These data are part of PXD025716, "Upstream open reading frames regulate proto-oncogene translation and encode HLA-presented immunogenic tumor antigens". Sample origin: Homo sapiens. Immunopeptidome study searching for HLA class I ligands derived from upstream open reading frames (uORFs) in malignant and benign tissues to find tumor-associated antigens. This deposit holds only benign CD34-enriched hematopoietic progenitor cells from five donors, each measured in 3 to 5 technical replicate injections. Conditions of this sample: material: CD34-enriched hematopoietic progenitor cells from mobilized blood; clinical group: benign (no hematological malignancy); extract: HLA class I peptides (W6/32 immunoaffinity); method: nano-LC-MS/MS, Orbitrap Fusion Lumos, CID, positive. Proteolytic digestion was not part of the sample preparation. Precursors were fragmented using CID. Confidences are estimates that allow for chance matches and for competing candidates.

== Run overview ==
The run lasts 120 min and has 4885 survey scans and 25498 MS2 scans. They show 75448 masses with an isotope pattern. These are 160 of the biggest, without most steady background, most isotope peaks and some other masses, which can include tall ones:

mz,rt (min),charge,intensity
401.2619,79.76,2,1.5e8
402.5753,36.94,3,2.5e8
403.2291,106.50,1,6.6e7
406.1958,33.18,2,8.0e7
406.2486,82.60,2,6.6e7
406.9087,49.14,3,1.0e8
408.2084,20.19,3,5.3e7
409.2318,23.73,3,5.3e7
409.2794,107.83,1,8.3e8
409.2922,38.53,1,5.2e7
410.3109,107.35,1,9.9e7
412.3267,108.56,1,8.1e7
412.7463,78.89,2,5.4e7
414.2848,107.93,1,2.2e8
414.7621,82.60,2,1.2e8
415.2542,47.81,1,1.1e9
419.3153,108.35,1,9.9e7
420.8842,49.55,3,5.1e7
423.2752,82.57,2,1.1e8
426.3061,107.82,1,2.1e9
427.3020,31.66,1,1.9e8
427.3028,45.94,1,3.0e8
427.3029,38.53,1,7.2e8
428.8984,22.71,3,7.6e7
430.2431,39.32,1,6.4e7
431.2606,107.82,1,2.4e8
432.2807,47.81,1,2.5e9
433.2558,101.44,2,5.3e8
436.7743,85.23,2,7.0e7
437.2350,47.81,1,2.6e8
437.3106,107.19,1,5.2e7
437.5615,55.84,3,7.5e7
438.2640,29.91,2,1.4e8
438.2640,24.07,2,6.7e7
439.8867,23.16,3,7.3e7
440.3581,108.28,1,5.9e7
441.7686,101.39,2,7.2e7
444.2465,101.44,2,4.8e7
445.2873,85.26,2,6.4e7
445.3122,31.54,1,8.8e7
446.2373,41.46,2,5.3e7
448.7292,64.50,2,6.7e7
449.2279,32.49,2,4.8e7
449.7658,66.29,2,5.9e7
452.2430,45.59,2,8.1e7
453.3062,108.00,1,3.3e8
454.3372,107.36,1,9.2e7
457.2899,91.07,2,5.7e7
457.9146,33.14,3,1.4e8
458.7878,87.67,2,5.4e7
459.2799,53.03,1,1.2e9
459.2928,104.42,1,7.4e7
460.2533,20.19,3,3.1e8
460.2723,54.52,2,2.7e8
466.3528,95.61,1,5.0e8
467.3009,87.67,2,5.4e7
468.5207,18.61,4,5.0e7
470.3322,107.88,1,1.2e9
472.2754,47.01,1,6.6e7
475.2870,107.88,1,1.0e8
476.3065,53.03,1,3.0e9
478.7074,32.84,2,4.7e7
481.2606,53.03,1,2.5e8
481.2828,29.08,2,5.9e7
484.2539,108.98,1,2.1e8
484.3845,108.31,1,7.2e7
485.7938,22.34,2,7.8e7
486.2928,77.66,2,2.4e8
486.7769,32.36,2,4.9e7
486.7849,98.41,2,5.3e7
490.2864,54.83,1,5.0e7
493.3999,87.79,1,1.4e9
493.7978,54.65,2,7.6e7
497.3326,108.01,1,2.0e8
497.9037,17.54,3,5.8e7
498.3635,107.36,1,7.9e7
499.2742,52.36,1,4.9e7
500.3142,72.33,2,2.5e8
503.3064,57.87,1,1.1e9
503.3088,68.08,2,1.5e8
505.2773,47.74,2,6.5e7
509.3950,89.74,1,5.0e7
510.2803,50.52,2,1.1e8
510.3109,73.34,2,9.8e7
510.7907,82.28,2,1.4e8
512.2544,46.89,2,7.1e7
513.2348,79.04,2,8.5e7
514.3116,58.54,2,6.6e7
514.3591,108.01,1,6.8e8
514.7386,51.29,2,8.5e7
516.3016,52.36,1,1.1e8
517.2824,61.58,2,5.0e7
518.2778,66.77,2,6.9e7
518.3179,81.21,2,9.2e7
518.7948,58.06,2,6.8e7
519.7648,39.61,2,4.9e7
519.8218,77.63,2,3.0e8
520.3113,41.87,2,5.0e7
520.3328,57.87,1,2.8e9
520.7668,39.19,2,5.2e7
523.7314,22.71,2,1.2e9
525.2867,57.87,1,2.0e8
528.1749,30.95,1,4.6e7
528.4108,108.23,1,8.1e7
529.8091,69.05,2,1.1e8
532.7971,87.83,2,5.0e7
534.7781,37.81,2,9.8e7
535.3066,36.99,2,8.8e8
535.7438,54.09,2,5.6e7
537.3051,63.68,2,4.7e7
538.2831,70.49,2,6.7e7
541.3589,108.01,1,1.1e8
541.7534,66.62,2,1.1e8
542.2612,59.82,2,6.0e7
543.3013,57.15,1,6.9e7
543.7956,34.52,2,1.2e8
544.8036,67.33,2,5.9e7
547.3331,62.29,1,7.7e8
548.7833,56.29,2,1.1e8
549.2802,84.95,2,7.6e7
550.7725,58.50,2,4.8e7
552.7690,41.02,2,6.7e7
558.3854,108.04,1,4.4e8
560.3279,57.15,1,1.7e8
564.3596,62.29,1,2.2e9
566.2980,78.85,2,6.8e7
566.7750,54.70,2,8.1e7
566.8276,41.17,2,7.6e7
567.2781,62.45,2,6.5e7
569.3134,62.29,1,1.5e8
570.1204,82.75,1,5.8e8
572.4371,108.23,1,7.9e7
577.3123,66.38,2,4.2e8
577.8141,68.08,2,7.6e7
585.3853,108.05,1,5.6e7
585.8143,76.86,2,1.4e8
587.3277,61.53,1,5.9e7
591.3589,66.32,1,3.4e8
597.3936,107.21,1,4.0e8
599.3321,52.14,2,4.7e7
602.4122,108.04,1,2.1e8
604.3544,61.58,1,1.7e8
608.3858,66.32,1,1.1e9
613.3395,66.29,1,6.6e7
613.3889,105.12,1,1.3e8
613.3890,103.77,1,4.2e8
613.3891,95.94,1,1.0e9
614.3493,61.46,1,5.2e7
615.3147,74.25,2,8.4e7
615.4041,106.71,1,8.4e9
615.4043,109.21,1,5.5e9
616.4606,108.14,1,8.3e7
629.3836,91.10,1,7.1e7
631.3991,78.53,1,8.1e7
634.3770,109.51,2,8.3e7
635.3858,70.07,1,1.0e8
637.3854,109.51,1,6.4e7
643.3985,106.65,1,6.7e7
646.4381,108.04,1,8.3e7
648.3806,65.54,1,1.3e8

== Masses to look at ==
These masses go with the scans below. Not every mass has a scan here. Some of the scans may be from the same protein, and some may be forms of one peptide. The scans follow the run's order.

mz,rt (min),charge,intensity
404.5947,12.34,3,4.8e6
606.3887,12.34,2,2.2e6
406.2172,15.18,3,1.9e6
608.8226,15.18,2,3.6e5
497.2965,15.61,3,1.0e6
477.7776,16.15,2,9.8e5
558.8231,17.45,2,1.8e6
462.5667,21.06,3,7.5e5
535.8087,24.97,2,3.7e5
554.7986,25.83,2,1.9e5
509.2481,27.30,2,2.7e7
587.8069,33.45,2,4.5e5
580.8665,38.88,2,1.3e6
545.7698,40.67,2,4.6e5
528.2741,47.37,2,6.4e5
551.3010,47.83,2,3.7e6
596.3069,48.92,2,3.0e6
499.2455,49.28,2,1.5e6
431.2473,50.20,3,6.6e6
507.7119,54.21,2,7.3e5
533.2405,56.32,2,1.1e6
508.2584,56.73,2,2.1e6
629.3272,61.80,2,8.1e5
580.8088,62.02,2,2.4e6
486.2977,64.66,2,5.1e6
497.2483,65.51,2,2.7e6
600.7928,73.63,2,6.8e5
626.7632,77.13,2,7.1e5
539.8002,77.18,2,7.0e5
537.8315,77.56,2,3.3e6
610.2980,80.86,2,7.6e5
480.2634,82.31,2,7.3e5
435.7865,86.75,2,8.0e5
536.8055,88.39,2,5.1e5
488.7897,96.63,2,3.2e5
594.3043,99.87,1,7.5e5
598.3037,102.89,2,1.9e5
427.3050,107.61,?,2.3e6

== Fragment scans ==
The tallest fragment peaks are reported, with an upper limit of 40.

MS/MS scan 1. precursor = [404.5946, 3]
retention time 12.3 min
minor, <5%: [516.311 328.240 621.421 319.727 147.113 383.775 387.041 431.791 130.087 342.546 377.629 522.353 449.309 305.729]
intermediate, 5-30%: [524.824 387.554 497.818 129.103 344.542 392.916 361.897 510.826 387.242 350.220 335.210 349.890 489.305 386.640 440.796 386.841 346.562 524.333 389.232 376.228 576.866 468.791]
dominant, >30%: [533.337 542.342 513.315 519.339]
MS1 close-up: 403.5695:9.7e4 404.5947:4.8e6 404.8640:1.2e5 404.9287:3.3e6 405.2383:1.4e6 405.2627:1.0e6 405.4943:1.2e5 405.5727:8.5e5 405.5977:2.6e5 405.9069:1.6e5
Fragment assignments:
m/z 129.103: y1-H2O
m/z 130.087: y1-NH3
m/z 147.113: y1
m/z 319.727: b5++
m/z 383.775: b6++
m/z 431.791: b7-H2O++
m/z 440.796: b7++
m/z 489.305: b8-NH3++
m/z 497.818: b8++
m/z 522.353: b4-NH3
m/z 524.333: b9-H2O++
m/z 524.824: b9-NH3++
m/z 533.337: b9++
m/z 621.421: b5-NH3
Match: RRIIVKNNAK
Confidence: firm
Source protein: cAMP-dependent protein kinase type II-alpha regulatory subunit (PRKAR2A, P13861) (or a close relative)

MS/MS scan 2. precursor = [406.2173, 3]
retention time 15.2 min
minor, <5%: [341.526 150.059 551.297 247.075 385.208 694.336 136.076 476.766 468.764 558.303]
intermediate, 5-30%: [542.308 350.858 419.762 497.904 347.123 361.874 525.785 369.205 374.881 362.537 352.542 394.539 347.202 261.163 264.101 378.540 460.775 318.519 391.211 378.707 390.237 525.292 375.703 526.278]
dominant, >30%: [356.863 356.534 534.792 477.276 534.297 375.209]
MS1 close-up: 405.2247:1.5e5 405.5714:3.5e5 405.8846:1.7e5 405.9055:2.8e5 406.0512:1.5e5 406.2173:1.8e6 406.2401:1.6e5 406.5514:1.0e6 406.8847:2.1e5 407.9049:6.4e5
Fragment assignments:
m/z 150.059: y1
m/z 247.075: y2-NH3
m/z 264.101: y2
m/z 419.762: b6++
m/z 468.764: b7-NH3++
m/z 477.276: b7++
m/z 525.292: b8-H2O++
m/z 525.785: b8-NH3++
m/z 534.297: b8++
Match: RRKFLHDNM
Confidence: good
Source protein: DNA ligase 3 (LIG3, P49916)

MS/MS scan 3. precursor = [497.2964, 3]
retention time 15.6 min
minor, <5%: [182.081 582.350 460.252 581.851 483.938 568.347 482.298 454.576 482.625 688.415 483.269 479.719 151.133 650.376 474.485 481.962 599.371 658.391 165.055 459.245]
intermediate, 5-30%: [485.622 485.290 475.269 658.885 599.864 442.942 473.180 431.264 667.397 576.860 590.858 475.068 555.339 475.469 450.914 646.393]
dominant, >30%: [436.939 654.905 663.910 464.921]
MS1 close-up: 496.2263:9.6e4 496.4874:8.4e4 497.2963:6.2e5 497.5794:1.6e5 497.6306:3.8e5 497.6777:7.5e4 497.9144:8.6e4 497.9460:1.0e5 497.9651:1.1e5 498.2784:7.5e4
Fragment assignments:
m/z 182.081: y1
m/z 483.269: y7++
m/z 555.339: b9++
m/z 581.851: b10-H2O++
m/z 582.350: b10-NH3++
m/z 590.858: b10++
m/z 646.393: b11-NH3++
m/z 654.905: b11++
m/z 658.885: y10-NH3++
m/z 667.397: y10++
m/z 688.415: b6
Match: GVVRIYHRKAKY
Confidence: firm
Source protein: Double-strand-break repair protein rad21 homolog (RAD21, O60216)

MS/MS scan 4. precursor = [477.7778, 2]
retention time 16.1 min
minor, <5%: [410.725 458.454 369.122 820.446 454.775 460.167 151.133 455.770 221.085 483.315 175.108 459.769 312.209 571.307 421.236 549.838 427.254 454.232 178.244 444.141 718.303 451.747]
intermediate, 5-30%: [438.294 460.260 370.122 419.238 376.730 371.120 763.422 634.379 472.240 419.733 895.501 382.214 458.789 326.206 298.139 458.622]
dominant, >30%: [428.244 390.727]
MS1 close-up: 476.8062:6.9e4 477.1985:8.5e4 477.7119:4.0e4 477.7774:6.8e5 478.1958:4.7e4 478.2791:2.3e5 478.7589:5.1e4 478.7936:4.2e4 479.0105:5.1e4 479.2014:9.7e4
Fragment assignments:
m/z 175.108: y2
m/z 298.139: internal-PAE
m/z 326.206: b6++
m/z 382.214: b7-NH3++
m/z 390.727: b7++
m/z 410.725: b8-NH3++
m/z 419.238: b8++
m/z 454.232: y5-H2O
m/z 472.240: y5
m/z 483.315: b4
m/z 571.307: y6
m/z 634.379: b6-NH3
m/z 763.422: b7-NH3
m/z 820.446: b8-NH3
Match: RRAVPAEGV
Confidence: firm
Source protein: Mannosyl-oligosaccharide glucosidase (MOGS, Q13724)

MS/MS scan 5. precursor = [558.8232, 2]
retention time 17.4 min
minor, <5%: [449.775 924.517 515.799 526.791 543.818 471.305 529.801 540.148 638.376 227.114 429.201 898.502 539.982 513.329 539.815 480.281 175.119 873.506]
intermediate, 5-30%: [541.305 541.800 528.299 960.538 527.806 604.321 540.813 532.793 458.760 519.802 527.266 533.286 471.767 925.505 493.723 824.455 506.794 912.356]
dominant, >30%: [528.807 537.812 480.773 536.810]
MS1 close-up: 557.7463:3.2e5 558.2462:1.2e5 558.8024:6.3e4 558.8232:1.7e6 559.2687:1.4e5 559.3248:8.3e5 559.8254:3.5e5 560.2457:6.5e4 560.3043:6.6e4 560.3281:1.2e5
Fragment assignments:
m/z 175.119: y1
m/z 227.114: b2-NH3
m/z 471.767: b8++
m/z 506.794: y8-NH3++
m/z 513.329: b4
m/z 533.286: y4
m/z 604.321: y5
m/z 638.376: b6-NH3
m/z 824.455: b7-NH3
m/z 873.506: y7
m/z 924.517: b8-H2O
m/z 925.505: b8-NH3
Match: SRIRAAWTR
Confidence: good
Source protein: Nidogen-1 (NID1, P14543)

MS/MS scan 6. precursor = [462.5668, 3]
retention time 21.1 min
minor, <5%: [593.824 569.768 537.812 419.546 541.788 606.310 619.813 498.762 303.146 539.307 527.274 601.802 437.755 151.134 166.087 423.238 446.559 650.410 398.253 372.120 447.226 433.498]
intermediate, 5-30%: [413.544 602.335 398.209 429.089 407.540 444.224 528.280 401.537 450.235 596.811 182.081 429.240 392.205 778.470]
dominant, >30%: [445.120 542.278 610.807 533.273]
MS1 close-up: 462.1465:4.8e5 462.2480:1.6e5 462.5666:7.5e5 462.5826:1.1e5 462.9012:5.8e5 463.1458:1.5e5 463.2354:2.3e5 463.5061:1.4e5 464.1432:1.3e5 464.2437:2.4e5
Fragment assignments:
m/z 166.087: y1
m/z 303.146: y2
m/z 450.235: b8++
m/z 498.762: b9++
m/z 533.273: b10-H2O++
m/z 542.278: b10++
m/z 601.802: b11-H2O++
m/z 610.807: b11++
Match: GRQRNGVMPSHF
Confidence: good
Source protein: Small ribosomal subunit protein eS19 (RPS19, P39019)

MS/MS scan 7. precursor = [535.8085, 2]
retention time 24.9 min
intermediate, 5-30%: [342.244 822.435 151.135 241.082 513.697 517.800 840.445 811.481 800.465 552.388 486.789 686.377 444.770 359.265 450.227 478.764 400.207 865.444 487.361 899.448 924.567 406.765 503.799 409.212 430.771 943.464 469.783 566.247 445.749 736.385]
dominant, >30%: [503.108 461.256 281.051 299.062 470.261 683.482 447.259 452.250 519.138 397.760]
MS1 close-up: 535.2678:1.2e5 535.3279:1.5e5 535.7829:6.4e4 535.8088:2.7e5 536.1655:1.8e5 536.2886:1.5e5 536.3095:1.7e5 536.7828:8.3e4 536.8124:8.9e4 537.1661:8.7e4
Fragment assignments:
m/z 241.082: b2-H2O
m/z 342.244: y6++
m/z 359.265: y3
m/z 397.760: y7-H2O++
m/z 406.765: y7++
m/z 461.256: b8-H2O++
m/z 470.261: b8++
m/z 487.361: y4
m/z 552.388: internal-PVKKV
m/z 566.247: b5-H2O
m/z 683.482: y6
m/z 822.435: b7-H2O
m/z 840.445: b7
Match: EEEPVKKVL
Confidence: firm
Source protein: Heterogeneous nuclear ribonucleoprotein A/B (HNRNPAB, Q99729)

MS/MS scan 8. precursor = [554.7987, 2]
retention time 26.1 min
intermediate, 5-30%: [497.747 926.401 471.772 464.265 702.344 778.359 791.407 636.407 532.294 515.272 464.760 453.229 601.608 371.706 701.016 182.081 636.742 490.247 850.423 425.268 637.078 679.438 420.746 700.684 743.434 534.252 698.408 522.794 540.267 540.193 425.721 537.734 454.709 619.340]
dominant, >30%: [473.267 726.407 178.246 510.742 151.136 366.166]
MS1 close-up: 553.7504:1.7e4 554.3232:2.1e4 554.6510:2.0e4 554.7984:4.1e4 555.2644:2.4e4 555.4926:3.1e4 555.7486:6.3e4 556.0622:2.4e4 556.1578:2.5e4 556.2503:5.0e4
Fragment assignments:
m/z 182.081: y1
m/z 366.166: y3
m/z 420.746: b7++
m/z 464.265: b8++
m/z 534.252: y5
m/z 726.407: b6-NH3
m/z 743.434: b6
Match: RRVYPAPSY
Confidence: firm
Source protein: Roquin-1 (RC3H1, Q5TC82)

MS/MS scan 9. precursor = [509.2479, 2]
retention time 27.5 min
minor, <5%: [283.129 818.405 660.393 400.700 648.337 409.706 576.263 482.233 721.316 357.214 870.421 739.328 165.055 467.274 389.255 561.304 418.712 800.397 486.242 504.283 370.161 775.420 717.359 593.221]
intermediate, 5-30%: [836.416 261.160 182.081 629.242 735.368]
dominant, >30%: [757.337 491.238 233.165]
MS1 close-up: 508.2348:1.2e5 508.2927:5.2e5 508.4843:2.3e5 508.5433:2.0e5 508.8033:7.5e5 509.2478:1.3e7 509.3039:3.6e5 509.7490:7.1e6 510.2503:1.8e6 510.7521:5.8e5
Fragment assignments:
m/z 182.081: y1
m/z 233.165: a2
m/z 261.160: b2
m/z 283.129: y2
m/z 357.214: internal-IKD
m/z 370.161: y3
m/z 389.255: b3
m/z 409.706: b8-H2O++
m/z 418.712: b8++
m/z 504.283: b4
m/z 561.304: b5
m/z 629.242: y6
m/z 648.337: b6
m/z 717.359: b7-H2O
m/z 735.368: b7
m/z 739.328: y7-H2O
m/z 757.337: y7
m/z 818.405: b8-H2O
m/z 836.416: b8
m/z 870.421: y8
Match: FIKDGSSTY
Confidence: firm
Source protein: Protein THEMIS2 (THEMIS2, Q5TEJ8)

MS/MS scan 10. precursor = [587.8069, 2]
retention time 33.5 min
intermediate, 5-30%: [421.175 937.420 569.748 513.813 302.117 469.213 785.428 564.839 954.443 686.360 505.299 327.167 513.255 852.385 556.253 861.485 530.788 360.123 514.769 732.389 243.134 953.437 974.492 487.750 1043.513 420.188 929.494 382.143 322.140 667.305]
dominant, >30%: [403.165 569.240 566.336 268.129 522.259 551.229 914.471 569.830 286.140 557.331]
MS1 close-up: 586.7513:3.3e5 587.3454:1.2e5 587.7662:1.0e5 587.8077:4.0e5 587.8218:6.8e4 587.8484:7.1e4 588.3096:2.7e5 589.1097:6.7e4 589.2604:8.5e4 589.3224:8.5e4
Fragment assignments:
m/z 243.134: y2-H2O
m/z 487.750: y8++
m/z 513.255: b9-H2O++
m/z 522.259: b9++
m/z 686.360: b6
m/z 732.389: y6
m/z 785.428: b7
m/z 914.471: b8
m/z 974.492: y8
m/z 1043.513: b9
Match: SLNQSRVEEI
Confidence: firm
Source protein: Double-strand-break repair protein rad21 homolog (RAD21, O60216)

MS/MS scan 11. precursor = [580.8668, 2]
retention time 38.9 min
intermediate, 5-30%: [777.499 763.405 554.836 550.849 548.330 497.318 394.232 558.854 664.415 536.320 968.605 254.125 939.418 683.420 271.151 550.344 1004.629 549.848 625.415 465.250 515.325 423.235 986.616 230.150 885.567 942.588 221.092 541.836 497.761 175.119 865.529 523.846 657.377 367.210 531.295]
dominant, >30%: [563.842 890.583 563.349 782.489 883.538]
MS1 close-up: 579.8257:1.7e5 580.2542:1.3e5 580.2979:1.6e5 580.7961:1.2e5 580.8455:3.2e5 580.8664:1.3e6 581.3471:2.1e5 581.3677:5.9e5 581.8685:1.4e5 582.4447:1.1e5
Fragment assignments:
m/z 175.119: y1
m/z 254.125: b2-NH3
m/z 271.151: b2
m/z 367.210: b3-NH3
m/z 423.235: y3
m/z 497.318: b4
m/z 523.846: y8++
m/z 536.320: y4
m/z 625.415: b5
m/z 664.415: y5
m/z 777.499: y6
m/z 885.567: b7
m/z 890.583: y7
m/z 968.605: b8-H2O
m/z 986.616: b8
Match: NRLLKLFTR
Confidence: firm
Source protein: Double-strand-break repair protein rad21 homolog (RAD21, O60216)

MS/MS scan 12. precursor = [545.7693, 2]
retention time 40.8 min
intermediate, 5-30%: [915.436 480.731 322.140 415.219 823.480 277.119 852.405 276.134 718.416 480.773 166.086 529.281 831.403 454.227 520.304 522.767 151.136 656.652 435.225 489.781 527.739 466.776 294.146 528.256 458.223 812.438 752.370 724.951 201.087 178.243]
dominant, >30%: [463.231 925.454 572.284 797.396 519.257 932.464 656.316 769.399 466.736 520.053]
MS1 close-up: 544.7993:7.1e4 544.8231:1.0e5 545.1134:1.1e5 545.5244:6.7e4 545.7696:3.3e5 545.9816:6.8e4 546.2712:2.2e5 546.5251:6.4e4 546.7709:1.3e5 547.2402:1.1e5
Fragment assignments:
m/z 166.086: y1
m/z 276.134: y2-H2O
m/z 277.119: y2-NH3
m/z 294.146: y2
m/z 322.140: b3
m/z 435.225: b4
m/z 454.227: b8-H2O++
m/z 458.223: y7-NH3++
m/z 463.231: b8++
m/z 466.736: y7++
m/z 519.257: y4
m/z 572.284: b5
m/z 656.316: y5
m/z 752.370: y6-NH3
m/z 769.399: y6
m/z 797.396: b7
m/z 915.436: y7-NH3
m/z 925.454: b8
m/z 932.464: y7
Match: SAYLHPQQF
Confidence: firm
Source protein: Tripartite motif-containing protein 26 (TRIM26, Q12899)

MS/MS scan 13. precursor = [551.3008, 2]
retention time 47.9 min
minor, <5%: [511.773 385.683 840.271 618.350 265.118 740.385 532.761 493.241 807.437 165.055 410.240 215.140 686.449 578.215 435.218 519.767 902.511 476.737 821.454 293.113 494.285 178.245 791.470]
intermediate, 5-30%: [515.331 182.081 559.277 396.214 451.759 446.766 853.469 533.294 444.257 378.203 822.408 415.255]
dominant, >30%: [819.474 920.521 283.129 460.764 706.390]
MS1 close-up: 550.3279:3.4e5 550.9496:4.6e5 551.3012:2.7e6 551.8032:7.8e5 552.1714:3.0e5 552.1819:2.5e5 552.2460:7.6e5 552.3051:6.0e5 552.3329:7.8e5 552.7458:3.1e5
Fragment assignments:
m/z 182.081: y1
m/z 215.140: internal-IT
m/z 265.118: y2-H2O
m/z 283.129: y2
m/z 378.203: y3-H2O
m/z 396.214: y3
m/z 410.240: b7++
m/z 444.257: b4
m/z 451.759: b8-H2O++
m/z 460.764: b8++
m/z 559.277: y4
m/z 706.390: b6
m/z 819.474: b7
m/z 902.511: b8-H2O
m/z 920.521: b8
Match: SRTVVYITY
Confidence: firm
Source protein: GTPase-activating protein and VPS9 domain-containing protein 1 (GAPVD1, Q14C86)

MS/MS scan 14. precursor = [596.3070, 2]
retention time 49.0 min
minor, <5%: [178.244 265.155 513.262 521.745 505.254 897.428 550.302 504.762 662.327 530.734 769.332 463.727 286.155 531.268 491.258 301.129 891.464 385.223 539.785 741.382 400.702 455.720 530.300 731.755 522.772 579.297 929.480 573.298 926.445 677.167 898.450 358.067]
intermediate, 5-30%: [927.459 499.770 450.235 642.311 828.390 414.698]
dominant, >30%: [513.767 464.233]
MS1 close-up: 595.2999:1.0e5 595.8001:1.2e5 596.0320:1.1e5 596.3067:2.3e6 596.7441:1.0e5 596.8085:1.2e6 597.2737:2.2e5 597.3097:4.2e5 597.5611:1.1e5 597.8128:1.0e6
Fragment assignments:
m/z 265.155: y2
m/z 286.155: internal-WV
m/z 385.223: internal-WVV
m/z 414.698: b6++
m/z 455.720: b7-NH3++
m/z 464.233: b7++
m/z 504.762: b8-H2O++
m/z 505.254: b4
m/z 513.767: b8++
m/z 550.302: y4
m/z 642.311: b5
m/z 828.390: b6
m/z 927.459: b7
Match: GYRQHWVVF
Confidence: firm
Source protein: Fermitin family homolog 3 (FERMT3, Q86UX7)

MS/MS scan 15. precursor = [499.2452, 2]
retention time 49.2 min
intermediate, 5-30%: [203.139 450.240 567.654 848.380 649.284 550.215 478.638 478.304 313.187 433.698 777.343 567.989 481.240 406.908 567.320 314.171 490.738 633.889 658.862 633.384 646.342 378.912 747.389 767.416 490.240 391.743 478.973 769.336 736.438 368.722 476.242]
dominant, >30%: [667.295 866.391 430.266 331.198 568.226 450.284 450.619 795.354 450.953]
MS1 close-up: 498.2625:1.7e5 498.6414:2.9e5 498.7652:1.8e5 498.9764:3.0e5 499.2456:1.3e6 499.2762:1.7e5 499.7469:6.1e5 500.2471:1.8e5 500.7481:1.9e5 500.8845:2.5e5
Fragment assignments:
m/z 203.139: y2
m/z 313.187: y3-H2O
m/z 314.171: y3-NH3
m/z 331.198: y3
m/z 430.266: y4
m/z 490.240: precursor-H2O++
m/z 550.215: b5-H2O
m/z 568.226: b5
m/z 646.342: y6
m/z 649.284: b6-H2O
m/z 667.295: b6
m/z 747.389: y7
m/z 777.343: b7-H2O
m/z 795.354: b7
m/z 848.380: b8-H2O
m/z 866.391: b8
Match: SYTSEVQAI
Confidence: firm
Source protein: Fermitin family homolog 3 (FERMT3, Q86UX7)

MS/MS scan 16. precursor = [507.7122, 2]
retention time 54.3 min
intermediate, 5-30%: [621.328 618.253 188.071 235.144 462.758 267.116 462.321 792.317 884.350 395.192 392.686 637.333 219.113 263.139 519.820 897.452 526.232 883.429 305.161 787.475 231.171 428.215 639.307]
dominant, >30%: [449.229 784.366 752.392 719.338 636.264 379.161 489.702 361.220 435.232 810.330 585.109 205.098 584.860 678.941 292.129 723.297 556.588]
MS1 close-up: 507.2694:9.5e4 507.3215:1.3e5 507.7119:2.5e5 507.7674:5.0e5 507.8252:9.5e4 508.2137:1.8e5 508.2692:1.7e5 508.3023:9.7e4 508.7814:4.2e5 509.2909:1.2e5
Fragment assignments:
m/z 205.098: y1
m/z 292.129: y2
m/z 379.161: y3
m/z 526.232: y4
m/z 618.253: b7-H2O
m/z 636.264: b7
m/z 723.297: b8
m/z 792.317: b9-H2O
m/z 810.330: b9
Match: SEGTGGFSSW
Confidence: good
Source protein: Zinc finger protein 106 (ZNF106, Q9H2Y7)

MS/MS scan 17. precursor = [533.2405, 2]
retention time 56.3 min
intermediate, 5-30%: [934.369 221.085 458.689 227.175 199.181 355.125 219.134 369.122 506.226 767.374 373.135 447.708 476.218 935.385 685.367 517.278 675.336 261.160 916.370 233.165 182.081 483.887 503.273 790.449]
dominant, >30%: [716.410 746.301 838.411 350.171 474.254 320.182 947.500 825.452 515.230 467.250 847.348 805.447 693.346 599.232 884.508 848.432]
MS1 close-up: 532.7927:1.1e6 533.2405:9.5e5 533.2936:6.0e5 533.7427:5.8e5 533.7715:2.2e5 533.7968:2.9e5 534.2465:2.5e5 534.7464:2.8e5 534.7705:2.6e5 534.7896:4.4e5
Fragment assignments:
m/z 219.134: y2
m/z 320.182: y3
m/z 355.125: b3-H2O
m/z 373.135: b3
m/z 467.250: y4
m/z 599.232: b5
m/z 675.336: y6-H2O
m/z 693.346: y6
m/z 746.301: b6
m/z 847.348: b7
m/z 916.370: b8-H2O
Match: EENPEFTSL
Confidence: firm
Source protein: Protein THEMIS2 (THEMIS2, Q5TEJ8)

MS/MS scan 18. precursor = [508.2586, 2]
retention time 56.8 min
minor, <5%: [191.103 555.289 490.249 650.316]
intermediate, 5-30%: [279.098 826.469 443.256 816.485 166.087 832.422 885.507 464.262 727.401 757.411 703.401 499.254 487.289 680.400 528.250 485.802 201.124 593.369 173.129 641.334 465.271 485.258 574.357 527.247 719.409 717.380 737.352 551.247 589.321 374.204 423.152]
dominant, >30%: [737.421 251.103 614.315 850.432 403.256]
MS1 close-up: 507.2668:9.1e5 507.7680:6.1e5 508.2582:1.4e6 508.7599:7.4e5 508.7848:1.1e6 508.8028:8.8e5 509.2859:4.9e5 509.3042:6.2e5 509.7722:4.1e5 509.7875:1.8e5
Fragment assignments:
m/z 166.087: y1
m/z 251.103: a2
m/z 279.098: b2
m/z 423.152: b4
m/z 465.271: y4
m/z 499.254: precursor-H2O++
m/z 551.247: b5
m/z 593.369: y5
m/z 650.316: b6
m/z 680.400: y6
m/z 719.409: y7-H2O
m/z 737.352: b7
m/z 737.421: y7
m/z 832.422: b8-H2O
m/z 850.432: b8
Match: DYGSKVSLF
Confidence: firm
Source protein: Translation initiation factor eIF2B subunit delta (EIF2B4, Q9UI10)
Likely also present: SLVQGELVTA, charge 2, m/z 508.78; its peaks: y2 191.103, b2 201.124, y4 403.256, y6 589.321, b6 614.315, y7 717.380, b7 727.401, b8 826.469

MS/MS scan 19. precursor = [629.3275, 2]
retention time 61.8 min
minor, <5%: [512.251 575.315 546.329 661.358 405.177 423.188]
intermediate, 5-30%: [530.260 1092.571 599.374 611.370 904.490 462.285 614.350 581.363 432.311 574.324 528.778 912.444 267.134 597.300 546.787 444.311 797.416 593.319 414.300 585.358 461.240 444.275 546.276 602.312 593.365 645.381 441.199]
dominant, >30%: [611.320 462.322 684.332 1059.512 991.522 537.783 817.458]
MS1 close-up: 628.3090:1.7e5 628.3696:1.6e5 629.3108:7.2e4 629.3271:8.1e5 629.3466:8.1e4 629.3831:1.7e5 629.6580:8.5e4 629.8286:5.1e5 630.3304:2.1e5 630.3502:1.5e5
Fragment assignments:
m/z 267.134: y2
m/z 423.188: y4-H2O
m/z 441.199: y4
m/z 461.240: b4
m/z 530.260: y9++
m/z 537.783: b10-H2O++
m/z 546.329: a5
m/z 546.787: b10++
m/z 574.324: b5
m/z 597.300: y5
m/z 661.358: b6
m/z 684.332: y6
m/z 797.416: y7
m/z 817.458: b7
m/z 904.490: b8
m/z 912.444: y8
m/z 991.522: b9
m/z 1059.512: y9
m/z 1092.571: b10
Match: VVFDISRSSTF
Confidence: firm
Source protein: Ras-related protein Rab-32 (RAB32, Q13637)

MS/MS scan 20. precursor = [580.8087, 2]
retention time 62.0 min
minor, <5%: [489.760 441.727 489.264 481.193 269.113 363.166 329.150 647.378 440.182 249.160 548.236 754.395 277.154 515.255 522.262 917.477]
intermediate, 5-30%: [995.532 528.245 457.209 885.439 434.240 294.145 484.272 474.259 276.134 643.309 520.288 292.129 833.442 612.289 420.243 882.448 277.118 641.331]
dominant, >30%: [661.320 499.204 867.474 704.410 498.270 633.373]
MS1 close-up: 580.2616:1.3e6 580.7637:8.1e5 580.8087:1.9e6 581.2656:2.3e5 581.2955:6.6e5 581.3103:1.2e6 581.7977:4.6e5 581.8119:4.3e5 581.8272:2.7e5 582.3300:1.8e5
Fragment assignments:
m/z 249.160: internal-LY-CO
m/z 276.134: y2-H2O
m/z 277.118: y2-NH3
m/z 277.154: internal-LY
m/z 292.129: internal-YQ
m/z 294.145: y2
m/z 363.166: internal-AYQ
m/z 434.240: b7++
m/z 440.182: y3-NH3
m/z 457.209: y3
m/z 489.264: b8-H2O++
m/z 489.760: b8-NH3++
m/z 498.270: b8++
m/z 520.288: b4
m/z 528.245: y4
m/z 633.373: b5
m/z 641.331: y5
m/z 704.410: b6
m/z 867.474: b7
m/z 917.477: y7
m/z 995.532: b8
Match: SRLYIAYQF
Confidence: firm
Source protein: Structural maintenance of chromosomes protein 2 (SMC2, O95347)
Likely also present: SEPSFITESY, charge 2, m/z 580.26; its peaks: y2 269.113, y4 499.204, b5 548.236, y5 612.289, b6 661.320

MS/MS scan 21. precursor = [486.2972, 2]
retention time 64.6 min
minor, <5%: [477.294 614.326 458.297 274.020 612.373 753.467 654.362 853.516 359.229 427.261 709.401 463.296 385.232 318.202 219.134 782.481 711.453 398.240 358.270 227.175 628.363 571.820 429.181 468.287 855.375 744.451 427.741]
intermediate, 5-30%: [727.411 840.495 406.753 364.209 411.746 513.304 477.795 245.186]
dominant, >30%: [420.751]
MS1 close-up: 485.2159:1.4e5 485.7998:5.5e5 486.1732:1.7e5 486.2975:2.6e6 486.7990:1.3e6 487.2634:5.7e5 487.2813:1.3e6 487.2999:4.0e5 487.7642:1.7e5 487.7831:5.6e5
Fragment assignments:
m/z 227.175: y2-H2O
m/z 245.186: y2
m/z 358.270: y3
m/z 364.209: b6++
m/z 411.746: b7-H2O++
m/z 420.751: b7++
m/z 477.294: precursor-H2O++
m/z 477.795: precursor-H2O++ iso1
m/z 614.326: b5
m/z 709.401: b6-H2O
m/z 727.411: b6
m/z 744.451: y6
m/z 840.495: b7
Match: ARKEEILL
Confidence: fair
Competing matches: ARSGLELLL, speculative
More than one sequence is compatible with the scan.

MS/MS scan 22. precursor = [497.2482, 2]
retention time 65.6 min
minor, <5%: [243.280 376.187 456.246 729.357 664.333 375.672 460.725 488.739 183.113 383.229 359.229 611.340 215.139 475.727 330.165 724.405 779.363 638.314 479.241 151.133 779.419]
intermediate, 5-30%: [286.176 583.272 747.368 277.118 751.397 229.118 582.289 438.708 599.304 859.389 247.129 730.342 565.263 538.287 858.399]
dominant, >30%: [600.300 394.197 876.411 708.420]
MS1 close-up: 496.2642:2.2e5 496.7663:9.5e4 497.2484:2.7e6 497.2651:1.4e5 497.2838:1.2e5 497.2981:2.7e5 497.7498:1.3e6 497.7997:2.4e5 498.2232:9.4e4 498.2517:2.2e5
Fragment assignments:
m/z 215.139: b2
m/z 229.118: y2-H2O
m/z 247.129: y2
m/z 277.118: internal-FE
m/z 330.165: b3
m/z 376.187: y3-H2O
m/z 394.197: y3
m/z 488.739: precursor-NH3++
m/z 582.289: b6-H2O
m/z 583.272: b6-NH3
m/z 600.300: b6
m/z 664.333: y6
m/z 729.357: b7-H2O
m/z 730.342: b7-NH3
m/z 747.368: b7
m/z 779.363: y7
m/z 858.399: b8-H2O
m/z 859.389: b8-NH3
m/z 876.411: b8
Match: TIDNGVFEV
Confidence: firm
Source protein: Endoplasmic reticulum chaperone BiP (HSPA5, P11021)

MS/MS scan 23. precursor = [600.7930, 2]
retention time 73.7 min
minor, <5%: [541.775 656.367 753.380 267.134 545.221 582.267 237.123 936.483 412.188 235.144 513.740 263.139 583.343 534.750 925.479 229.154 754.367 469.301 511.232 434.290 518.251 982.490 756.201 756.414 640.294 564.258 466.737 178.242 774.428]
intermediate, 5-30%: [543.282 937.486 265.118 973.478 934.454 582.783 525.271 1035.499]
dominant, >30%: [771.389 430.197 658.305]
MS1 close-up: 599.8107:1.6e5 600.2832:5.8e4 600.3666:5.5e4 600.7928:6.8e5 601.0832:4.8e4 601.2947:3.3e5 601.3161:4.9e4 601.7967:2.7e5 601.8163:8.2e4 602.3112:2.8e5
Fragment assignments:
m/z 237.123: internal-YT-CO
m/z 265.118: internal-YT
m/z 267.134: y2
m/z 412.188: y3-H2O
m/z 430.197: y3
m/z 525.271: y4-H2O
m/z 543.282: y4
m/z 545.221: b5
m/z 640.294: b6-H2O
m/z 656.367: y5
m/z 658.305: b6
m/z 753.380: b7-H2O
m/z 754.367: b7-NH3
m/z 771.389: b7
m/z 934.454: b8
m/z 982.490: y8-H2O
m/z 1035.499: b9
Match: AESQELIYTF
Confidence: firm
Source protein: Tripartite motif-containing protein 26 (TRIM26, Q12899)

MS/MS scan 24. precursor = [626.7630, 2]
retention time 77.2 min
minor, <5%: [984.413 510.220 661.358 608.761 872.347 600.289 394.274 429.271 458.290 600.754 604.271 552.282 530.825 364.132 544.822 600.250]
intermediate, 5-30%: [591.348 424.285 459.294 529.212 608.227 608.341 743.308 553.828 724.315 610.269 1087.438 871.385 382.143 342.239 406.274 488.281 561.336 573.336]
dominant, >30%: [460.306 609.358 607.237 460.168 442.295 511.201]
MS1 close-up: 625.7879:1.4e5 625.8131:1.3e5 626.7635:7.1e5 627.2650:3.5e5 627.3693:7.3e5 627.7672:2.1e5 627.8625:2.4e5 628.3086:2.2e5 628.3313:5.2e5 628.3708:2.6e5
Fragment assignments:
m/z 364.132: b3-H2O
m/z 382.143: b3
m/z 460.168: internal-DENT
m/z 510.220: y4
m/z 511.201: b4-H2O
m/z 529.212: b4
m/z 607.237: y5-H2O
m/z 608.227: y5-NH3
m/z 610.269: b5-H2O
m/z 724.315: y6
m/z 743.308: b6
m/z 871.385: y7
m/z 872.347: b7
m/z 984.413: y8-H2O
m/z 1087.438: b9
Match: SYMFVDENTF
Confidence: firm
Source protein: Retrotransposon Gag-like protein 8A (RTL8A, Q9BWD3) (or a close relative)

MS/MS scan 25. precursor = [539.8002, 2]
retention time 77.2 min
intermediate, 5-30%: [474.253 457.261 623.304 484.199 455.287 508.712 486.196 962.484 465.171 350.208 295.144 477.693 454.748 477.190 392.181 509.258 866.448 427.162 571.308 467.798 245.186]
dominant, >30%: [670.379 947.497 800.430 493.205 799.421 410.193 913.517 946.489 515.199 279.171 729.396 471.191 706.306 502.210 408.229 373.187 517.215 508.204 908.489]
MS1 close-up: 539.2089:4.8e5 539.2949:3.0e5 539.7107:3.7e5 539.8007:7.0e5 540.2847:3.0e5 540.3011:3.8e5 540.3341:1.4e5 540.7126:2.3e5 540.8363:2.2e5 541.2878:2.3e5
Fragment assignments:
m/z 279.171: y2
m/z 350.208: y3
m/z 729.396: b6
m/z 800.430: b7
m/z 866.448: y7
m/z 913.517: b8
Match: VIPQYQALF
Confidence: firm
Source protein: ATP-dependent clpX-like chaperone, mitochondrial (CLPX, O76031)
Likely also present: TLNELVEYV, charge 2, m/z 540.28; its peaks: y3 410.193, y4 509.258, b5 571.308, b6 670.379, b7 799.421, b8 962.484

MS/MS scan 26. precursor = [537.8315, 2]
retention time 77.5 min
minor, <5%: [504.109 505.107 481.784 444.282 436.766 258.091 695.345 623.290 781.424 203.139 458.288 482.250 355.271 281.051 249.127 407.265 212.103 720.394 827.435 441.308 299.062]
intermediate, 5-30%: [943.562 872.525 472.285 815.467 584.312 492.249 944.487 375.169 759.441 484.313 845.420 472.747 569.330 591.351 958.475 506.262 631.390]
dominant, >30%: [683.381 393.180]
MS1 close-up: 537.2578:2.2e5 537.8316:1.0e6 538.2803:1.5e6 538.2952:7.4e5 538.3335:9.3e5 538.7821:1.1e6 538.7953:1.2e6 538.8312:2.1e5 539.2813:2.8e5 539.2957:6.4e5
Fragment assignments:
m/z 203.139: y2
m/z 355.271: b3
m/z 436.766: b7++
m/z 444.282: y4
m/z 472.285: b8++
m/z 484.313: b4
m/z 591.351: y5
m/z 720.394: y6
m/z 759.441: b6
m/z 815.467: y7-H2O
m/z 872.525: b7
m/z 943.562: b8
Match: KLLEFQLAL
Confidence: firm
Source protein: Stress-induced-phosphoprotein 1 (STIP1, P31948)
Likely also present: ILPEMVGSMV, charge 2, m/z 538.28; its peaks: y2 249.127, y4 393.180, y5 492.249, b5 584.312, y6 623.290, b6 683.381, b8 827.435, b9 958.475

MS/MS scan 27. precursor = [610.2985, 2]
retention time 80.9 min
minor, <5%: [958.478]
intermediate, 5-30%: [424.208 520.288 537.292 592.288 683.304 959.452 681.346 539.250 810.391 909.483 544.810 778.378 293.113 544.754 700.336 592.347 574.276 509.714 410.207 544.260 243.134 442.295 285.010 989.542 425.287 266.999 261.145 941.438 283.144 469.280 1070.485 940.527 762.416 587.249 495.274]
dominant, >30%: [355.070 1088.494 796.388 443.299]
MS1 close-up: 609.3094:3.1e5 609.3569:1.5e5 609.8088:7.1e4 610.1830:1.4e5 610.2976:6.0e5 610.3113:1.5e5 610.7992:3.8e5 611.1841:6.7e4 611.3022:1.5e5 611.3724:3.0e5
Fragment assignments:
m/z 243.134: y2-H2O
m/z 261.145: y2
m/z 293.113: internal-YE
m/z 410.207: b3
m/z 424.208: y3
m/z 537.292: y4
m/z 539.250: b4
m/z 681.346: y6
m/z 683.304: b6
m/z 778.378: b7-H2O
m/z 796.388: b7
m/z 810.391: y7
m/z 941.438: b8-H2O
m/z 959.452: b8
m/z 1070.485: b9-H2O
m/z 1088.494: b9
Match: VYFEGSIYEI
Confidence: firm
Source protein: Protein THEMIS2 (THEMIS2, Q5TEJ8)

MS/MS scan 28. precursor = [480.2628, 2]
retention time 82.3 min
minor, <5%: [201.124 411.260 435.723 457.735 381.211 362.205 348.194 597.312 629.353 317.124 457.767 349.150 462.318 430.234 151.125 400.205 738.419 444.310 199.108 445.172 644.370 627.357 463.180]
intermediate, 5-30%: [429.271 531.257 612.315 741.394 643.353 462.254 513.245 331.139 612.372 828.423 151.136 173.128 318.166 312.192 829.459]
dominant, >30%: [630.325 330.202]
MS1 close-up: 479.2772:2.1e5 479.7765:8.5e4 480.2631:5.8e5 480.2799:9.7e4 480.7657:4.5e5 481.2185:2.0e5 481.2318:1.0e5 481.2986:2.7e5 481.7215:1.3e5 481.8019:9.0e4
Fragment assignments:
m/z 173.128: a2
m/z 199.108: internal-PT
m/z 201.124: b2
m/z 312.192: y3-H2O
m/z 330.202: y3
m/z 331.139: internal-GSW
m/z 411.260: y4-H2O
m/z 429.271: y4
m/z 513.245: b5-H2O
m/z 531.257: b5
m/z 612.315: b6-H2O
m/z 630.325: b6
m/z 741.394: y7-H2O
m/z 828.423: b8
Match: SLGSWVPTI
Confidence: firm
Source protein: Granulocyte colony-stimulating factor receptor (CSF3R, Q99062)

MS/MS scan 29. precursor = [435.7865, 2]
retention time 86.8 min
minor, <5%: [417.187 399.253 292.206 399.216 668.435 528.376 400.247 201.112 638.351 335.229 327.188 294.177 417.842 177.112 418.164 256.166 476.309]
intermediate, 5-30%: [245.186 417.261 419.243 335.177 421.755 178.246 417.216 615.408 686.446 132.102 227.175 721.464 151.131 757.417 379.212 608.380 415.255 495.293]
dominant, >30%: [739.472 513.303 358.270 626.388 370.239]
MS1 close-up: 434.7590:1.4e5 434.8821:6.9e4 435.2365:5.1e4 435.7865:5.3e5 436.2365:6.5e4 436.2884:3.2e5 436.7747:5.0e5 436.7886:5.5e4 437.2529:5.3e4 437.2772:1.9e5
Fragment assignments:
m/z 132.102: y1
m/z 227.175: y2-H2O
m/z 245.186: y2
m/z 256.166: b3
m/z 358.270: y3
m/z 495.293: b6-H2O
m/z 513.303: b6
m/z 528.376: y5
m/z 608.380: b7-H2O
m/z 615.408: y6
m/z 626.388: b7
m/z 668.435: y7-H2O
m/z 686.446: y7
m/z 721.464: b8-H2O
m/z 739.472: b8
Match: ALASGLILI
Confidence: firm
Source protein: Cytochrome b-245 light chain (CYBA, P13498)

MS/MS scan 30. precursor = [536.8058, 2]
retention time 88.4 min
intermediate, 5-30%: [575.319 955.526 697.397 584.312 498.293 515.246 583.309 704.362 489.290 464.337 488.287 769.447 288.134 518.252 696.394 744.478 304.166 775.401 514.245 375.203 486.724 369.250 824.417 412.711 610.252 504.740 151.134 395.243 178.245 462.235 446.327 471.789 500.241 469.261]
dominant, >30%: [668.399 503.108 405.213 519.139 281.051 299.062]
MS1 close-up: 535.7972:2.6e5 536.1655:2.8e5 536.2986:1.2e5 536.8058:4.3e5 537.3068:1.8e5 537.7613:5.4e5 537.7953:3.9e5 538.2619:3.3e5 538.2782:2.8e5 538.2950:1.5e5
Fragment assignments:
m/z 304.166: y2
m/z 369.250: b4
m/z 405.213: y3
m/z 498.293: b5
m/z 575.319: y5
m/z 668.399: b7
m/z 704.362: y6
m/z 769.447: b8
m/z 775.401: y7
m/z 955.526: b9
Match: ALLAEGITWV
Confidence: firm
Source protein: Calcium load-activated calcium channel (TMCO1, Q9UM00)

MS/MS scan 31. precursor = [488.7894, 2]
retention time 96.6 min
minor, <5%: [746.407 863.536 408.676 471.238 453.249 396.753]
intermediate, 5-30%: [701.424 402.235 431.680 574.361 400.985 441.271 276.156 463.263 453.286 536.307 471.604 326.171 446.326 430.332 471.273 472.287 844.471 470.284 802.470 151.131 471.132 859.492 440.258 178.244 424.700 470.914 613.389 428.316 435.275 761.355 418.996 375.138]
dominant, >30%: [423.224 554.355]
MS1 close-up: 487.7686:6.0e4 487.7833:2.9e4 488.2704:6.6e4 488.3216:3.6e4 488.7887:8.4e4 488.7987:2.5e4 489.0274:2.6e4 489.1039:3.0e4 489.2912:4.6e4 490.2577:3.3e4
Fragment assignments:
m/z 276.156: y3
m/z 423.224: y4
m/z 441.271: b4
m/z 536.307: y5
m/z 554.355: b5
m/z 701.424: b6
m/z 746.407: y7-H2O
m/z 802.470: b7
m/z 859.492: b8
Match: VLLDIFTGV
Confidence: good
Source protein: DNA ligase 3 (LIG3, P49916)

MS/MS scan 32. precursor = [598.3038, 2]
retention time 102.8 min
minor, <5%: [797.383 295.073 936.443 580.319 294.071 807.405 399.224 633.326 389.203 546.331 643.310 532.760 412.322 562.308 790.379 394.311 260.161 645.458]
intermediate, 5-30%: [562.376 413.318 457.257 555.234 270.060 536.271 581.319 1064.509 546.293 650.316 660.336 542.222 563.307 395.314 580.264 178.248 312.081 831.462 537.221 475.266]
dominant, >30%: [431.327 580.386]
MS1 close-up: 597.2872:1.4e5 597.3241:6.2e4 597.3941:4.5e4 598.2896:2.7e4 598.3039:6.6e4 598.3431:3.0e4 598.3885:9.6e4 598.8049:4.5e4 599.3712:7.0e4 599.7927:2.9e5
Fragment assignments:
m/z 260.161: y2
m/z 389.203: y3
m/z 399.224: b4
m/z 536.271: y4
m/z 546.293: b5
m/z 643.310: b6-NH3
m/z 650.316: y5
m/z 660.336: b6
m/z 790.379: b7-NH3
m/z 797.383: y6
m/z 807.405: b7
m/z 936.443: b8
m/z 1064.509: b9
Match: GLLDFNFEQL
Confidence: firm
Source protein: Zinc finger protein 106 (ZNF106, Q9H2Y7)

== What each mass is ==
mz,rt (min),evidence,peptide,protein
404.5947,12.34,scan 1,RRIIVKNNAK,PRKAR2A (or a close relative)
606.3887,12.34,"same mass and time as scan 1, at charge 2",RRIIVKNNAK,PRKAR2A (or a close relative)
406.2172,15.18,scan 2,RRKFLHDNM,LIG3
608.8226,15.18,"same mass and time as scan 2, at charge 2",RRKFLHDNM,LIG3
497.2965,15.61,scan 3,GVVRIYHRKAKY,RAD21
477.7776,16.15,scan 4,RRAVPAEGV,MOGS
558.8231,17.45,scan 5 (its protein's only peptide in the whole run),SRIRAAWTR,NID1 (rests on one peptide)
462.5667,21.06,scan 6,GRQRNGVMPSHF,RPS19
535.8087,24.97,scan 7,EEEPVKKVL,HNRNPAB
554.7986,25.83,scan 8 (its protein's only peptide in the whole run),RRVYPAPSY,RC3H1 (rests on one peptide)
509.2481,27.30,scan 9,FIKDGSSTY,THEMIS2
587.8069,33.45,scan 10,SLNQSRVEEI,RAD21
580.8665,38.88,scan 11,NRLLKLFTR,RAD21
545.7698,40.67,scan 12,SAYLHPQQF,TRIM26
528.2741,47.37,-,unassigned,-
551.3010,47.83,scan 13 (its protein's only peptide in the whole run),SRTVVYITY,GAPVD1 (rests on one peptide)
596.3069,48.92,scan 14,GYRQHWVVF,FERMT3
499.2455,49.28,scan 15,SYTSEVQAI,FERMT3
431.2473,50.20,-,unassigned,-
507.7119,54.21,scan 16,SEGTGGFSSW,ZNF106
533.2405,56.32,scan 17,EENPEFTSL,THEMIS2
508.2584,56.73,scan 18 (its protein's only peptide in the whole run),DYGSKVSLF,EIF2B4 (rests on one peptide)
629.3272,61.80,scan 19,VVFDISRSSTF,RAB32
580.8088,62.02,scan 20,SRLYIAYQF,SMC2
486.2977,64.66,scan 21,ARKEEILL (uncertain),-
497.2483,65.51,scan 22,TIDNGVFEV,HSPA5
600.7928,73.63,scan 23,AESQELIYTF,TRIM26
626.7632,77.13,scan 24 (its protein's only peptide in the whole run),SYMFVDENTF,RTL8A (or a close relative) (rests on one peptide)
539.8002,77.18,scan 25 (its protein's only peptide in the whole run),VIPQYQALF,CLPX (rests on one peptide)
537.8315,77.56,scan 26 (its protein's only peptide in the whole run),KLLEFQLAL,STIP1 (rests on one peptide)
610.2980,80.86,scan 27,VYFEGSIYEI,THEMIS2
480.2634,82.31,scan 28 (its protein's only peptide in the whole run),SLGSWVPTI,CSF3R (rests on one peptide)
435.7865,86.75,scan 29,ALASGLILI,CYBA
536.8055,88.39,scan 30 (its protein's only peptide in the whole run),ALLAEGITWV,TMCO1 (rests on one peptide)
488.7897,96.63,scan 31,VLLDIFTGV,LIG3
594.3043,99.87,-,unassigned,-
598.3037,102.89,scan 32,GLLDFNFEQL,ZNF106
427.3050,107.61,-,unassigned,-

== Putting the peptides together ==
- Scans 2 and 31: 2 peptides of DNA ligase 3 (LIG3, P49916). These scans cover residues 613-621 and 933-941 of its 1009 residues.
- Scans 3, 10 and 11: 3 peptides of Double-strand-break repair protein rad21 homolog (RAD21, O60216). These scans cover residues 62-73, 134-143 and 383-391 of its 631 residues.
- Scans 9, 17 and 27: 3 peptides of Protein THEMIS2 (THEMIS2, Q5TEJ8). These scans cover residues 28-37, 360-368 and 597-605 of its 643 residues.
- Scans 12 and 23: 2 peptides of Tripartite motif-containing protein 26 (TRIM26, Q12899). These scans cover residues 343-351 and 505-514 of its 539 residues.
- Scans 14 and 15: 2 peptides of Fermitin family homolog 3 (FERMT3, Q86UX7). These scans cover residues 372-380 and 465-473 of its 667 residues.
- Scans 16 and 32: 2 peptides of Zinc finger protein 106 (ZNF106, Q9H2Y7). These scans cover residues 207-216 and 310-319 of its 1883 residues.